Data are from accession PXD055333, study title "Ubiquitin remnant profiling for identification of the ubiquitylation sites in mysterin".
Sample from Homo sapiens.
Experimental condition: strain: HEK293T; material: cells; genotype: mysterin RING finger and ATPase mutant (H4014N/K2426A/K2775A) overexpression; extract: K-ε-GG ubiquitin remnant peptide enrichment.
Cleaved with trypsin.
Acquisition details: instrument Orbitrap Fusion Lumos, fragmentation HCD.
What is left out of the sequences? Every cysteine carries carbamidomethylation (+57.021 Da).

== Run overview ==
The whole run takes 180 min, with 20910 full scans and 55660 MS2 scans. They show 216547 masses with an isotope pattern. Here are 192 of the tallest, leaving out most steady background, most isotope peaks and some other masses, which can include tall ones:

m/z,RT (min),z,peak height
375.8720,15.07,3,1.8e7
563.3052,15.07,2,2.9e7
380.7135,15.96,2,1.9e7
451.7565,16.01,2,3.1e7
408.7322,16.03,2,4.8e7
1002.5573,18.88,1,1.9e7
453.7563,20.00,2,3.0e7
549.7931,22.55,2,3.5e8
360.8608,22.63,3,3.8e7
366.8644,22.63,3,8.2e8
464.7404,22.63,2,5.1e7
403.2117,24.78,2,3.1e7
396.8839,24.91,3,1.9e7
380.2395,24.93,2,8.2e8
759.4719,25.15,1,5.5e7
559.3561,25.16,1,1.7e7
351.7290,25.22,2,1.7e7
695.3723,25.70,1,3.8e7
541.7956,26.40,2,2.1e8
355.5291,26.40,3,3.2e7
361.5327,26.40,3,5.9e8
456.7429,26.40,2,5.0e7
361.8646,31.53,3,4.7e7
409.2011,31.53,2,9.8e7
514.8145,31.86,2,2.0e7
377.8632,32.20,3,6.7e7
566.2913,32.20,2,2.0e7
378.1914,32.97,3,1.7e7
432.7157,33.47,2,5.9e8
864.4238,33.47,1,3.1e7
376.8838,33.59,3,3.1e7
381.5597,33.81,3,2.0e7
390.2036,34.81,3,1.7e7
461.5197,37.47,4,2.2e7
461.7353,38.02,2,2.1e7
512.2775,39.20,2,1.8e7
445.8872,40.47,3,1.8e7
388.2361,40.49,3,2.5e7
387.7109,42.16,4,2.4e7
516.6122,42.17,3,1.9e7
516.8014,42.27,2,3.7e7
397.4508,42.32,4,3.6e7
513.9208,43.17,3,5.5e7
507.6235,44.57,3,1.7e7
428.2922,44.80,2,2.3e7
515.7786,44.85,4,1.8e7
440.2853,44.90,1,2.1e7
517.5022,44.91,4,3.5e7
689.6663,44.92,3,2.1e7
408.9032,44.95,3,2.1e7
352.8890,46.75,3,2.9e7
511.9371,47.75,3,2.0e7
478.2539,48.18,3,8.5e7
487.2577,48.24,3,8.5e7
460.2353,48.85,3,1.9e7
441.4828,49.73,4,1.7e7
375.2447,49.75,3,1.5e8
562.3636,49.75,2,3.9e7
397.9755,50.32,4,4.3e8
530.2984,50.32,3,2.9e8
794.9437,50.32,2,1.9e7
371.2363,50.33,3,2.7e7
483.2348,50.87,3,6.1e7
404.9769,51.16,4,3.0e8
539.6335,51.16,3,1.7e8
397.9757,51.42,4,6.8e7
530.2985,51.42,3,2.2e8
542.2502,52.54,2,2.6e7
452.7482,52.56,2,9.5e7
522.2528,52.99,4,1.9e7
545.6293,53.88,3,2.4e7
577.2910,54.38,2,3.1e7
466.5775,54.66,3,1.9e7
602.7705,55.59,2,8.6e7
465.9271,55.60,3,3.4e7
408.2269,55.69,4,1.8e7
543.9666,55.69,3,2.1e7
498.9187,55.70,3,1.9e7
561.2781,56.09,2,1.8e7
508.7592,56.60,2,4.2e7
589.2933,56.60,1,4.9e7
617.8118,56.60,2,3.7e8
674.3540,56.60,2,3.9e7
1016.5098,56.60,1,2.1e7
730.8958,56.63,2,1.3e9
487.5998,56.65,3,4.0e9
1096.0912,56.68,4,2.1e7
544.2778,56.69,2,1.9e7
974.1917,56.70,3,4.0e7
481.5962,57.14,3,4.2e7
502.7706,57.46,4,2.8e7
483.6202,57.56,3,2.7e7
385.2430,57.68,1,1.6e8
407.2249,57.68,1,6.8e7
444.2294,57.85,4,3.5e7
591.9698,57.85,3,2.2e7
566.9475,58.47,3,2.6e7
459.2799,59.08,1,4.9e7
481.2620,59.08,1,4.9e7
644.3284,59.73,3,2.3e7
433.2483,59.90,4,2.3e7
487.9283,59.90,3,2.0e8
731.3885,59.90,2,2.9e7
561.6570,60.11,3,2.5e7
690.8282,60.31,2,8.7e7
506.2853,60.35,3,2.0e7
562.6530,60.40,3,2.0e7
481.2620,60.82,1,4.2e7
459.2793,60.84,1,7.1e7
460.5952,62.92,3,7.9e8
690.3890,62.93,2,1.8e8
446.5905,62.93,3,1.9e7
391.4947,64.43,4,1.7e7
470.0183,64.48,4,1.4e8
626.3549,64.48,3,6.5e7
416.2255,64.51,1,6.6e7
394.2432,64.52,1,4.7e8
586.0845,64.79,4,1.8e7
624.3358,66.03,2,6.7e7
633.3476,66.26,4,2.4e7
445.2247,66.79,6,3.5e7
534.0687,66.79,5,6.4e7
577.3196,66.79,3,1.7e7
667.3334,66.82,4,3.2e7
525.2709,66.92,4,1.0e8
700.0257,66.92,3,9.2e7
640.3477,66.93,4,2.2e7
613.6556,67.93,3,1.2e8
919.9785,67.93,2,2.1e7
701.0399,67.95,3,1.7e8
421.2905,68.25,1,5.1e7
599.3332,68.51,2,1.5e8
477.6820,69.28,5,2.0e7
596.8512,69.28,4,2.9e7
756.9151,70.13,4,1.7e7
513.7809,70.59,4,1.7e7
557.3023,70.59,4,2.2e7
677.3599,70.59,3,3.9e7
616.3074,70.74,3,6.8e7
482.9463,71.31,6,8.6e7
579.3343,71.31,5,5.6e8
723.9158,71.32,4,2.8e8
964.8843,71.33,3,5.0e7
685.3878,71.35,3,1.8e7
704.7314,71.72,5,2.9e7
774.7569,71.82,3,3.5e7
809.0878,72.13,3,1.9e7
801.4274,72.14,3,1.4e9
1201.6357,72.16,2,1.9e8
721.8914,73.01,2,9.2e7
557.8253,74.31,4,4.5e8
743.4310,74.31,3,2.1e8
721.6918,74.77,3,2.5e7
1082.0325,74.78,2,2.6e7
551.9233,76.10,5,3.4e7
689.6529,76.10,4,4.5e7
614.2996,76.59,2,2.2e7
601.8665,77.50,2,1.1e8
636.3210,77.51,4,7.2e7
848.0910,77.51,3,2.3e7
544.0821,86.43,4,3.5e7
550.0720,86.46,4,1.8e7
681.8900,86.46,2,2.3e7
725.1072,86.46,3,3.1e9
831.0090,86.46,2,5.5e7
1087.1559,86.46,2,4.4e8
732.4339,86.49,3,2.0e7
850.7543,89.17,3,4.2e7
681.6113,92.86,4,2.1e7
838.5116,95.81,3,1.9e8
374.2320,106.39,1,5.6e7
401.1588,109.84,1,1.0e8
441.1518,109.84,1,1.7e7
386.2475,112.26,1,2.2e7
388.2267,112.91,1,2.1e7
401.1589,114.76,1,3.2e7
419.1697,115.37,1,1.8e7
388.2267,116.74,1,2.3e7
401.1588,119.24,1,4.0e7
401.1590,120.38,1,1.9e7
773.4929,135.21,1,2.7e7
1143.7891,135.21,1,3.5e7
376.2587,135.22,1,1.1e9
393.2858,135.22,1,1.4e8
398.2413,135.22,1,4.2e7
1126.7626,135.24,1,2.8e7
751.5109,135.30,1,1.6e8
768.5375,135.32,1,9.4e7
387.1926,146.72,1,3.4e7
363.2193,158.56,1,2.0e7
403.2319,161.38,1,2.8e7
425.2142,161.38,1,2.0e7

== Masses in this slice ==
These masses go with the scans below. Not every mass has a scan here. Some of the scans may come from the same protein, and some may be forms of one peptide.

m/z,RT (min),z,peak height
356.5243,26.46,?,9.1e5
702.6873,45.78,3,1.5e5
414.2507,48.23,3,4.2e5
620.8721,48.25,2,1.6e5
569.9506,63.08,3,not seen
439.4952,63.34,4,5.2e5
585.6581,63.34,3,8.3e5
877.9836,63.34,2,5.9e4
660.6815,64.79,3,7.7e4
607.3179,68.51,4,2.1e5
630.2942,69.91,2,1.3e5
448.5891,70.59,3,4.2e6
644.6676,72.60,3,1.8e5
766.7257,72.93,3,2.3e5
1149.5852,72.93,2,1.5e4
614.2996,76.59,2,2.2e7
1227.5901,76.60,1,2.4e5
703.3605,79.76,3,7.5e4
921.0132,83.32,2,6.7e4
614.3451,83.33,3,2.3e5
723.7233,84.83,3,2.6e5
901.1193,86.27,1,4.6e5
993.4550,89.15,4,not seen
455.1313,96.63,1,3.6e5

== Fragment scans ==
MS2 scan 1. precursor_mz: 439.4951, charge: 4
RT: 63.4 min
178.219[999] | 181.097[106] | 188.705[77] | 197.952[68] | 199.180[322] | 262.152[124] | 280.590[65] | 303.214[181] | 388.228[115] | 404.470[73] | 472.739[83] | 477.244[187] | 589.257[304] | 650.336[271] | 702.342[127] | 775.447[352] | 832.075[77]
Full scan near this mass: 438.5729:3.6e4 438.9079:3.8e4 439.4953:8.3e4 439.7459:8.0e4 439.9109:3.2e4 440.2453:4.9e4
Candidate: K[+114.0429]YAVLYQPLFDKR
Probability correct: 0.90
Could also be: none close
From: Nucleosome assembly protein 1-like 1 (NAP1L1, P55209)
Ions assigned: 303.214 (y_2); 388.228 (y_6 2+); 477.244 (b_3); 775.447 (y_6)

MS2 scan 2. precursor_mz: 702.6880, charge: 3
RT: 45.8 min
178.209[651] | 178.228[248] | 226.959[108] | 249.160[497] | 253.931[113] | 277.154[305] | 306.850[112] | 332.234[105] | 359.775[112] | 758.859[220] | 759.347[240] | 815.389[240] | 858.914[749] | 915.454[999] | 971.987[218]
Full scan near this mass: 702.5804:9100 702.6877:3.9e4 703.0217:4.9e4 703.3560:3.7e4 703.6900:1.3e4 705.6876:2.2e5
Candidate: YLLSLK[+114.0429]EKEEDSSGHTR
Probability correct: 0.55
Could also be: YLLSLKEK[+114.0429]EEDSSGHTR, probability 0.35
From: DNA mismatch repair protein Msh6 (MSH6, P52701)
Ions assigned (best match): 249.160 (a_2); 277.154 (b_2); 758.859 (y_12 2+); 759.347 (y_7); 815.389 (y_13 2+); 858.914 (y_14 2+); 915.454 (y_15 2+); 971.987 (y_16 2+)

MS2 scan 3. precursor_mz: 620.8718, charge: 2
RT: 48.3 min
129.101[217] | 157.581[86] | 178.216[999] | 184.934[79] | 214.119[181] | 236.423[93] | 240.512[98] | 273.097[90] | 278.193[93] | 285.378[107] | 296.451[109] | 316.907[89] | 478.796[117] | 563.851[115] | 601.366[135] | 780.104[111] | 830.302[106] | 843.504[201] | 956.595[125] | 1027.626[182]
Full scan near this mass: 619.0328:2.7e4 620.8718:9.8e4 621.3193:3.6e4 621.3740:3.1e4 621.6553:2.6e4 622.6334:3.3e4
Candidate: VNALK[+114.0429]NLQVK
Probability correct: 0.90
Could also be: none close
From: Nucleosome assembly protein 1-like 1 (NAP1L1, P55209)
Ions assigned: 129.101 (y_1-H2O); 214.119 (b_2); 478.796 (y_7 2+); 601.366 (y_5); 843.504 (y_6); 956.595 (y_7); 1027.626 (y_8)

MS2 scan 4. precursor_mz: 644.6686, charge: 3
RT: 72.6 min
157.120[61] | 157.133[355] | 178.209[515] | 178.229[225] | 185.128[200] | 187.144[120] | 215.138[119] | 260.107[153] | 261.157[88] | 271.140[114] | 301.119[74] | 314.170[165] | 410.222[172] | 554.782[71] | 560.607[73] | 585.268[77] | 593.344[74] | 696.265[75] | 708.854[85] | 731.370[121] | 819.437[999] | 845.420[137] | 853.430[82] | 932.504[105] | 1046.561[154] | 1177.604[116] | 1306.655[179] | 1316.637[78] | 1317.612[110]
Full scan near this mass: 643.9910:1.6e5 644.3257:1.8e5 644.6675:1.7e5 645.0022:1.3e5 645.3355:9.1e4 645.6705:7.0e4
Candidate: ALEIAQEMNIPEK[+114.0429]GFK
Probability correct: 0.80
Could also be: ALEIAQEMNIPEKGFK[+114.0429], probability 0.20
From: Pogo transposable element with KRAB domain (POGK, Q9P215)
Ions assigned (best match): 157.133 (a_2); 185.128 (b_2); 314.170 (b_3); 410.222 (y_6 2+); 593.344 (y_4); 708.854 (y_11-H2O 2+); 819.437 (y_6); 1046.561 (y_8); 1177.604 (y_9); 1306.655 (y_10)

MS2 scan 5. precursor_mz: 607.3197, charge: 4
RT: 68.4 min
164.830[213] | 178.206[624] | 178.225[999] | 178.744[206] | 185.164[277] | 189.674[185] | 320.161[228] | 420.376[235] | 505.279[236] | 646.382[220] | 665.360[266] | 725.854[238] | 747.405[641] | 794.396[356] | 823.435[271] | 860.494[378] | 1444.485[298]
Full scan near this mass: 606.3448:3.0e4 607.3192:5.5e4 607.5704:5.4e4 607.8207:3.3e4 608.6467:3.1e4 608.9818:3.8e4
Candidate: KFGATLEIVTDK[+114.0429]SQEGSQFVK
Probability correct: 0.90
Could also be: none close
From: Eukaryotic peptide chain release factor subunit 1 (ETF1, P62495)
Ions assigned: 505.279 (b_5); 665.360 (y_6); 725.854 (y_12-NH3 2+); 747.405 (b_7); 794.396 (y_7); 860.494 (b_8)

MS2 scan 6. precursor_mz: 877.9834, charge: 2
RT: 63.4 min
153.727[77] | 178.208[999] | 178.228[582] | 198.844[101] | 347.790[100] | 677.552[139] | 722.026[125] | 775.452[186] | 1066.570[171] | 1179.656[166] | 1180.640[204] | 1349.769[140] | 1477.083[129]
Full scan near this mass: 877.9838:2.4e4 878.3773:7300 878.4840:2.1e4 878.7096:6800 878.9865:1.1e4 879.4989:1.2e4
Candidate: K[+114.0429]YAVLYQPLFDKR
Probability correct: 0.90
Could also be: none close
From: Nucleosome assembly protein 1-like 1 (NAP1L1, P55209)
Ions assigned: 775.452 (y_6); 1066.570 (y_8); 1179.656 (y_9); 1349.769 (y_11)

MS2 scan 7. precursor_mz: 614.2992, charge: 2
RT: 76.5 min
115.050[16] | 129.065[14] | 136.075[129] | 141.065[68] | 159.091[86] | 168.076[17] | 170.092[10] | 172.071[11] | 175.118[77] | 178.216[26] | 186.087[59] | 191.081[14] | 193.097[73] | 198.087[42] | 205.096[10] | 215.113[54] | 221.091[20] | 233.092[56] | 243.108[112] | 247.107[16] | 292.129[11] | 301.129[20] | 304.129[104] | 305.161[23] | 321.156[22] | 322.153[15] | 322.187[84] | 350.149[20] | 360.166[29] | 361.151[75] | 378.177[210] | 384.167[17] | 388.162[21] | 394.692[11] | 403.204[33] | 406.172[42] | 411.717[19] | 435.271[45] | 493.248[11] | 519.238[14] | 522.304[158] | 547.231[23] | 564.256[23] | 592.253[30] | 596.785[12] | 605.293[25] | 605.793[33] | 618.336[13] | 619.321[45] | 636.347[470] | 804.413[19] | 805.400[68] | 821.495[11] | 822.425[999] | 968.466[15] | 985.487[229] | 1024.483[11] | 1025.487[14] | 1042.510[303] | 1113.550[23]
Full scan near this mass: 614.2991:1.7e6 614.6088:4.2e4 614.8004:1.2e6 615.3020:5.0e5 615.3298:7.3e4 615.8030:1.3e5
Candidate: GGAGYWNSLFR
Probability correct: 0.99
Could also be: none close
From: Inositol 1,4,5-trisphosphate-gated calcium channel ITPR1 (ITPR1, Q14643)
Ions assigned: 115.050 (b_2); 129.065 (int(GA)); 136.075 (immonium Y); 159.091 (immonium W); 168.076 (b_3-H2O); 175.118 (y_1); 186.087 (b_3); 193.097 (int(GY-CO)); 215.113 (a_4); 221.091 (int(GY)); 243.108 (b_4); 292.129 (int(AGY)); 301.129 (int(WN)); 305.161 (y_2-NH3); 322.153 (int(YW-CO)); 322.187 (y_2); 350.149 (int(YW)); 378.177 (a_5); 388.162 (b_5-H2O); 403.204 (y_6-NH3 2+); 406.172 (b_5); 411.717 (y_6 2+); 435.271 (y_3); 493.248 (y_7 2+); 522.304 (y_4); 564.256 (a_6); 592.253 (b_6); 605.293 (precursor-H2O 2+); 605.793 (precursor-H2O 2+ M+1); 618.336 (y_5-H2O); 619.321 (y_5-NH3); 636.347 (y_5); 804.413 (y_6-H2O); 805.400 (y_6-NH3); 822.425 (y_6); 968.466 (y_7-NH3); 985.487 (y_7); 1025.487 (y_8-NH3); 1042.510 (y_8); 1113.550 (y_9)

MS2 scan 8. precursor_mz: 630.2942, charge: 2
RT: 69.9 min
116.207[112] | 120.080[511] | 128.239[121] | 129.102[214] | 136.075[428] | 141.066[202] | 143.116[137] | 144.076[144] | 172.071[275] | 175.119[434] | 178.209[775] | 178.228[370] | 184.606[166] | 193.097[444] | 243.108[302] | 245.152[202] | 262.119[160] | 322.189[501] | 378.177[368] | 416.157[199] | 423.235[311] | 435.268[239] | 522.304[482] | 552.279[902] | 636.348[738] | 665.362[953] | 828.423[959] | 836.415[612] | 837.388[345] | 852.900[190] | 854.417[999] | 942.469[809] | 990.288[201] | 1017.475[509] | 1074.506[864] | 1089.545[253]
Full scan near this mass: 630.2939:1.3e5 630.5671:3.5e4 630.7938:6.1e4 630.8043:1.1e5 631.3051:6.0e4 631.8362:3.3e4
Compared with scan 7, this peptide measures about 31.99 Da heavier. Shared peaks include scan 7's b_4, y_1, y_2, y_3, y_4 and y_5. Moved by the same mass: scan 7's y_6 to 854.417, y_7 to 1017.475, y_8 to 1074.506.
Candidate: GGAGYW[+31.9898]NSLFR
Probability correct: 0.90
Could also be: none close
From: Inositol 1,4,5-trisphosphate-gated calcium channel ITPR1 (ITPR1, Q14643)
Ions assigned: 120.080 (immonium F); 136.075 (immonium Y); 175.119 (y_1); 243.108 (b_4); 322.189 (y_2); 435.268 (y_3); 522.304 (y_4); 636.348 (y_5); 836.415 (y_6-H2O); 837.388 (y_6-NH3); 854.417 (y_6); 1017.475 (y_7); 1074.506 (y_8)

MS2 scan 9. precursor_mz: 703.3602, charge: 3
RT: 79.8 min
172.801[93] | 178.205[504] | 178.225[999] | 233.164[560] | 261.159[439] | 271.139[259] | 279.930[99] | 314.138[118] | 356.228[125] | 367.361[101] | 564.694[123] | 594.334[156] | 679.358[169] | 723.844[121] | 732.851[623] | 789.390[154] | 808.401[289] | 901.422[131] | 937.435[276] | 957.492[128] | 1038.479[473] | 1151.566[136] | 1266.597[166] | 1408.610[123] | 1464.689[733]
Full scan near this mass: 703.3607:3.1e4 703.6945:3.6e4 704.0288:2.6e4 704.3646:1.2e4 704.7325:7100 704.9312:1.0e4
Candidate: LFVGNLPTDITEEDFK[+114.0429]R
Probability correct: 0.99
Could also be: none close
From: Paraspeckle component 1 (PSPC1, Q8WXF1)
Ions assigned: 233.164 (a_2); 261.159 (b_2); 271.139 (int(VGN)); 679.358 (y_4); 723.844 (y_11-H2O 2+); 732.851 (y_11 2+); 789.390 (y_12 2+); 808.401 (y_5); 937.435 (y_6); 957.492 (b_9); 1038.479 (y_7); 1151.566 (y_8); 1266.597 (y_9); 1464.689 (y_11)

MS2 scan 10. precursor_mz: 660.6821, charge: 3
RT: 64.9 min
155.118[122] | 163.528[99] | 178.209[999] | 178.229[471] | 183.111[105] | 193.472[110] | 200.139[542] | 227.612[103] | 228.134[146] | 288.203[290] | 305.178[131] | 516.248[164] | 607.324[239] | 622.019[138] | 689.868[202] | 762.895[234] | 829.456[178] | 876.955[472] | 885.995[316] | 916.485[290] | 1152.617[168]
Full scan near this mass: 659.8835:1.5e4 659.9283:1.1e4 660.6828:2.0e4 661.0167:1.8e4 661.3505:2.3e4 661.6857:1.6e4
Candidate: NILDFPQHVSPSK[+114.0429]DIR
Probability correct: 0.90
Could also be: none close
From: Thimet oligopeptidase (THOP1, P52888)
Ions assigned: 200.139 (a_2); 228.134 (b_2); 288.203 (y_2); 762.895 (y_12 2+); 829.456 (y_6); 876.955 (y_14 2+); 916.485 (y_7); 1152.617 (y_9)

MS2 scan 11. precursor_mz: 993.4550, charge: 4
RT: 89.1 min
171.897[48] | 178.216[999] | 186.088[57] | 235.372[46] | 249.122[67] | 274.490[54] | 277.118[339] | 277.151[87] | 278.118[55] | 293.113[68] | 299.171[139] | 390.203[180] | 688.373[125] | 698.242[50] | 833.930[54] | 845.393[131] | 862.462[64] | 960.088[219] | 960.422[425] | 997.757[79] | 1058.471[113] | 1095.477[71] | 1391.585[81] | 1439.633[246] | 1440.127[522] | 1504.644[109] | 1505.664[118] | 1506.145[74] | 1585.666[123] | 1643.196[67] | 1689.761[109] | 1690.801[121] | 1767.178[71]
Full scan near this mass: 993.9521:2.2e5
Candidate: FEIINAIYEPTEEECEWKPDEEDEISEELKEK
Probability correct: 0.60
Could also be: none close
From: Nucleosome assembly protein 1-like 1 (NAP1L1, P55209), if the peptide is right
Ions assigned: 249.122 (a_2); 277.118 (b_2); 299.171 (int(INA)); 390.203 (b_3); 688.373 (b_6); 845.393 (y_14 2+); 862.462 (y_7); 960.088 (y_23 3+); 960.422 (y_23 3+ M+1); 1058.471 (y_17-NH3 2+); 1439.633 (y_23 2+); 1440.127 (y_23 2+ M+1); 1585.666 (y_25 2+); 1689.761 (y_14)

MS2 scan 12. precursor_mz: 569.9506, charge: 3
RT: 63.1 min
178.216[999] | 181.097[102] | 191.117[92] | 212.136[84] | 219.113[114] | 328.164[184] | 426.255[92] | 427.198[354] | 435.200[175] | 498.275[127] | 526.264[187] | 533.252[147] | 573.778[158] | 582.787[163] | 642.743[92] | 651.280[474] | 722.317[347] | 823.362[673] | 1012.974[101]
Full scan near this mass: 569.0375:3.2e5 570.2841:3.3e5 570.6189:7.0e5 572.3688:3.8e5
Candidate: EPFAVVK[+114.0429]TASEMER
Probability correct: 0.90
Could also be: none close
From: Activating molecule in BECN1-regulated autophagy protein 1 (AMBRA1, Q9C0C7)
Ions assigned: 191.117 (int(FA-CO)); 219.113 (int(FA)); 427.198 (b_4-H2O); 435.200 (y_3); 526.264 (b_5-H2O); 533.252 (y_8 2+); 573.778 (y_9-H2O 2+); 582.787 (y_9 2+); 651.280 (y_5); 722.317 (y_6); 823.362 (y_7)

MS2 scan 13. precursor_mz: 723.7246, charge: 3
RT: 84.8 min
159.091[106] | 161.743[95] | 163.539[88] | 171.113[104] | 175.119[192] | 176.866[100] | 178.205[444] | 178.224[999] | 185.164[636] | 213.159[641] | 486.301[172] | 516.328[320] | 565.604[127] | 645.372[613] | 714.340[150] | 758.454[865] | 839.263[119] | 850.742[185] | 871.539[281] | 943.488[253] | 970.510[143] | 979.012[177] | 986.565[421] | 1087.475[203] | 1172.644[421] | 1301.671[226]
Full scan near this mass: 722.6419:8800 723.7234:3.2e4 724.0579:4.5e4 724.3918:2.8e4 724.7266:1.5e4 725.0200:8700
Candidate: LVAPTEGSLEWDILEVK[+114.0429]R
Probability correct: 0.99
Could also be: none close
From: WD repeat-containing protein 41 (WDR41, Q9HAD4)
Ions assigned: 159.091 (immonium W); 171.113 (int(VA)); 175.119 (y_1); 185.164 (a_2); 213.159 (b_2); 516.328 (y_3); 645.372 (y_4); 758.454 (y_5); 871.539 (y_6); 943.488 (y_15 2+); 970.510 (y_16-NH3 2+); 979.012 (y_16 2+); 986.565 (y_7); 1172.644 (y_8); 1301.671 (y_9)

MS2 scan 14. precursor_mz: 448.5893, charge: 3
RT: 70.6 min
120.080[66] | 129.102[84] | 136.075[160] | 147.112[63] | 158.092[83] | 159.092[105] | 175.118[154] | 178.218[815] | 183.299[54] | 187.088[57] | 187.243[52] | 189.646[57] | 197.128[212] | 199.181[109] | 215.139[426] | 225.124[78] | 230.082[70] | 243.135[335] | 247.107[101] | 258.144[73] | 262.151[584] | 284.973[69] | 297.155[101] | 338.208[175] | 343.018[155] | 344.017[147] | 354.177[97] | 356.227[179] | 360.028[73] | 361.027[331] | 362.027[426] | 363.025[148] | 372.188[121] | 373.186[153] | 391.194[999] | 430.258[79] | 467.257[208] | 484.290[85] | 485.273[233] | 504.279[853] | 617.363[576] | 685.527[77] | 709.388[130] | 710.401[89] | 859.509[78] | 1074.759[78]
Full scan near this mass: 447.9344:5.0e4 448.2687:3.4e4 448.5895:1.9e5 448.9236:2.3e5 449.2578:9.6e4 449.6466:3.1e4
Candidate: ELLEK[+114.0429]LIESR
Probability correct: 0.99
Could also be: none close
From: Thimet oligopeptidase (THOP1, P52888)
Ions assigned: 158.092 (y_1-NH3); 175.118 (y_1); 215.139 (a_2); 225.124 (b_2-H2O); 243.135 (b_2); 262.151 (y_2); 338.208 (b_3-H2O); 354.177 (int(EK[+114.0429]-H2O)); 372.188 (int(EK[+114.0429])); 373.186 (y_3-H2O); 391.194 (y_3); 430.258 (y_6 2+); 467.257 (b_4-H2O); 485.273 (int(LEK[+114.0429])); 504.279 (y_4); 617.363 (y_5); 709.388 (b_5-H2O); 859.509 (y_6)

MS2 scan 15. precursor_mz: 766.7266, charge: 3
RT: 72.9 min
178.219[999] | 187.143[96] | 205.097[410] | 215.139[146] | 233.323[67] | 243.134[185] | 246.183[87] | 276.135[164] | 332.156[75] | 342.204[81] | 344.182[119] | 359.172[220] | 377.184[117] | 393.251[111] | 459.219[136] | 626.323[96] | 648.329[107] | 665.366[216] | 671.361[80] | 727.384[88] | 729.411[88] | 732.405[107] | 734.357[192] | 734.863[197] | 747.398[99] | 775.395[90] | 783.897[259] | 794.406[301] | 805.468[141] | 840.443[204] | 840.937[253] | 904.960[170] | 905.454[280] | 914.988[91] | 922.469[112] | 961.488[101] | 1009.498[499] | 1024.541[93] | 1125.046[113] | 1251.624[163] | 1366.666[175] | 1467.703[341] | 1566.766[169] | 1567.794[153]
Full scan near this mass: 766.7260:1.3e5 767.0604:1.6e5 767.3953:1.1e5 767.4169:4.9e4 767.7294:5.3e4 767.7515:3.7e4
Against scan 5, this peptide measures about 128.09 Da lighter. Recurring here: scan 5's y_6 and y_7. Moved by the same mass: scan 5's b_5 to 377.184 (b_4 here), b_8 to 732.405 (b_7 here).
Candidate: FGATLEIVTDK[+114.0429]SQEGSQFVK
Probability correct: 0.99
Could also be: none close
From: Eukaryotic peptide chain release factor subunit 1 (ETF1, P62495)
Ions assigned: 187.143 (int(TL-CO)); 205.097 (b_2); 215.139 (int(TL)); 243.134 (int(LE)); 246.183 (y_2); 276.135 (b_3); 342.204 (int(EIV)); 344.182 (int(TLE)); 359.172 (b_4-H2O); 377.184 (b_4); 393.251 (y_3); 459.219 (int(TDK[+114.0429])); 626.323 (y_10 2+); 648.329 (y_6-NH3); 665.366 (y_6); 732.405 (b_7); 734.357 (y_12 2+); 734.863 (y_12 2+ M+1); 783.897 (y_13 2+); 794.406 (y_7); 840.443 (y_14 2+); 840.937 (y_14 2+ M+1); 904.960 (y_15 2+); 905.454 (y_8-NH3); 922.469 (y_8); 961.488 (y_16 2+); 1009.498 (y_9); 1251.624 (y_10); 1366.666 (y_11); 1467.703 (y_12); 1566.766 (y_13)

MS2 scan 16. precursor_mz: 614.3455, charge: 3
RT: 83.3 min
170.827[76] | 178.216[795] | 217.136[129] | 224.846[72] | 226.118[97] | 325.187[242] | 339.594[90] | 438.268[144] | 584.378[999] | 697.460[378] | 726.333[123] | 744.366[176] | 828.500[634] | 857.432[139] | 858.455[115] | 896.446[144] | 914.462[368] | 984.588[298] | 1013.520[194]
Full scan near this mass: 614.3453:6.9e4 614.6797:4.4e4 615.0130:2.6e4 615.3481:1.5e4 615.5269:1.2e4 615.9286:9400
Candidate: EK[+114.0429]LSDGIGVMLPQVLK
Probability correct: 0.90
Could also be: none close
From: DNA mismatch repair protein Msh6 (MSH6, P52701)
Ions assigned: 226.118 (int(PQ)); 325.187 (int(PQV)); 438.268 (int(LPQV)); 584.378 (y_5); 697.460 (y_6); 726.333 (b_6-H2O); 744.366 (b_6); 828.500 (y_7); 857.432 (b_7); 896.446 (b_8-H2O); 914.462 (b_8); 984.588 (y_9); 1013.520 (b_9)

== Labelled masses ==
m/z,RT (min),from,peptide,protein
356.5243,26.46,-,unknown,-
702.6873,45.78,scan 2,YLLSLK[+114.0429]EKEEDSSGHTR (site uncertain),MSH6
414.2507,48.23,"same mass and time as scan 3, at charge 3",VNALK[+114.0429]NLQVK,NAP1L1
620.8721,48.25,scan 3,VNALK[+114.0429]NLQVK,NAP1L1
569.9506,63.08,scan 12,EPFAVVK[+114.0429]TASEMER,AMBRA1
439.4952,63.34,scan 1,K[+114.0429]YAVLYQPLFDKR,NAP1L1
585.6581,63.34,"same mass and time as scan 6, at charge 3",K[+114.0429]YAVLYQPLFDKR,NAP1L1
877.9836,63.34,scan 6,K[+114.0429]YAVLYQPLFDKR,NAP1L1
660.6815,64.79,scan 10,NILDFPQHVSPSK[+114.0429]DIR,THOP1
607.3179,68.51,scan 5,KFGATLEIVTDK[+114.0429]SQEGSQFVK,ETF1
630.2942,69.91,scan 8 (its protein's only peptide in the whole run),GGAGYW[+31.9898]NSLFR,ITPR1 (rests on one peptide)
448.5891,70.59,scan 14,ELLEK[+114.0429]LIESR,THOP1
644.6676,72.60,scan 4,ALEIAQEMNIPEK[+114.0429]GFK (site uncertain),POGK
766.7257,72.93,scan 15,FGATLEIVTDK[+114.0429]SQEGSQFVK,ETF1
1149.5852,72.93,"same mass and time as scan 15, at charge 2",FGATLEIVTDK[+114.0429]SQEGSQFVK,ETF1
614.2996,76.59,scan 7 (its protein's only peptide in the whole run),GGAGYWNSLFR,ITPR1 (rests on one peptide)
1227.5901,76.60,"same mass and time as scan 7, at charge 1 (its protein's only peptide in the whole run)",GGAGYWNSLFR,ITPR1 (rests on one peptide)
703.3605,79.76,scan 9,LFVGNLPTDITEEDFK[+114.0429]R,PSPC1
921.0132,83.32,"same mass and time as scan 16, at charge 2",EK[+114.0429]LSDGIGVMLPQVLK,MSH6
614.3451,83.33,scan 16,EK[+114.0429]LSDGIGVMLPQVLK,MSH6
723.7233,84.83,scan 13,LVAPTEGSLEWDILEVK[+114.0429]R,WDR41
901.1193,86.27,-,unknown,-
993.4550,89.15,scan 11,FEIINAIYEPTEEECEWKPDEEDEISEELKEK (uncertain),"NAP1L1, if the peptide is right"
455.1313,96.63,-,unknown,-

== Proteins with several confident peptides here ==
- Scans 1, 3 and 6: 2 peptides of Nucleosome assembly protein 1-like 1 (NAP1L1, P55209). These scans cover residues 78-87 and 105-117 of its 391 residues. Scan 11 may belong here too.
- Scans 2 and 16: 2 peptides of DNA mismatch repair protein Msh6 (MSH6, P52701). These scans cover residues 538-554 and 645-660 of its 1360 residues.
- Scans 5 and 15: 2 peptides of Eukaryotic peptide chain release factor subunit 1 (ETF1, P62495). These scans cover residues 384-404 of its 437 residues.
- Scans 10 and 14: 2 peptides of Thimet oligopeptidase (THOP1, P52888). These scans cover residues 80-95 and 534-543 of its 689 residues.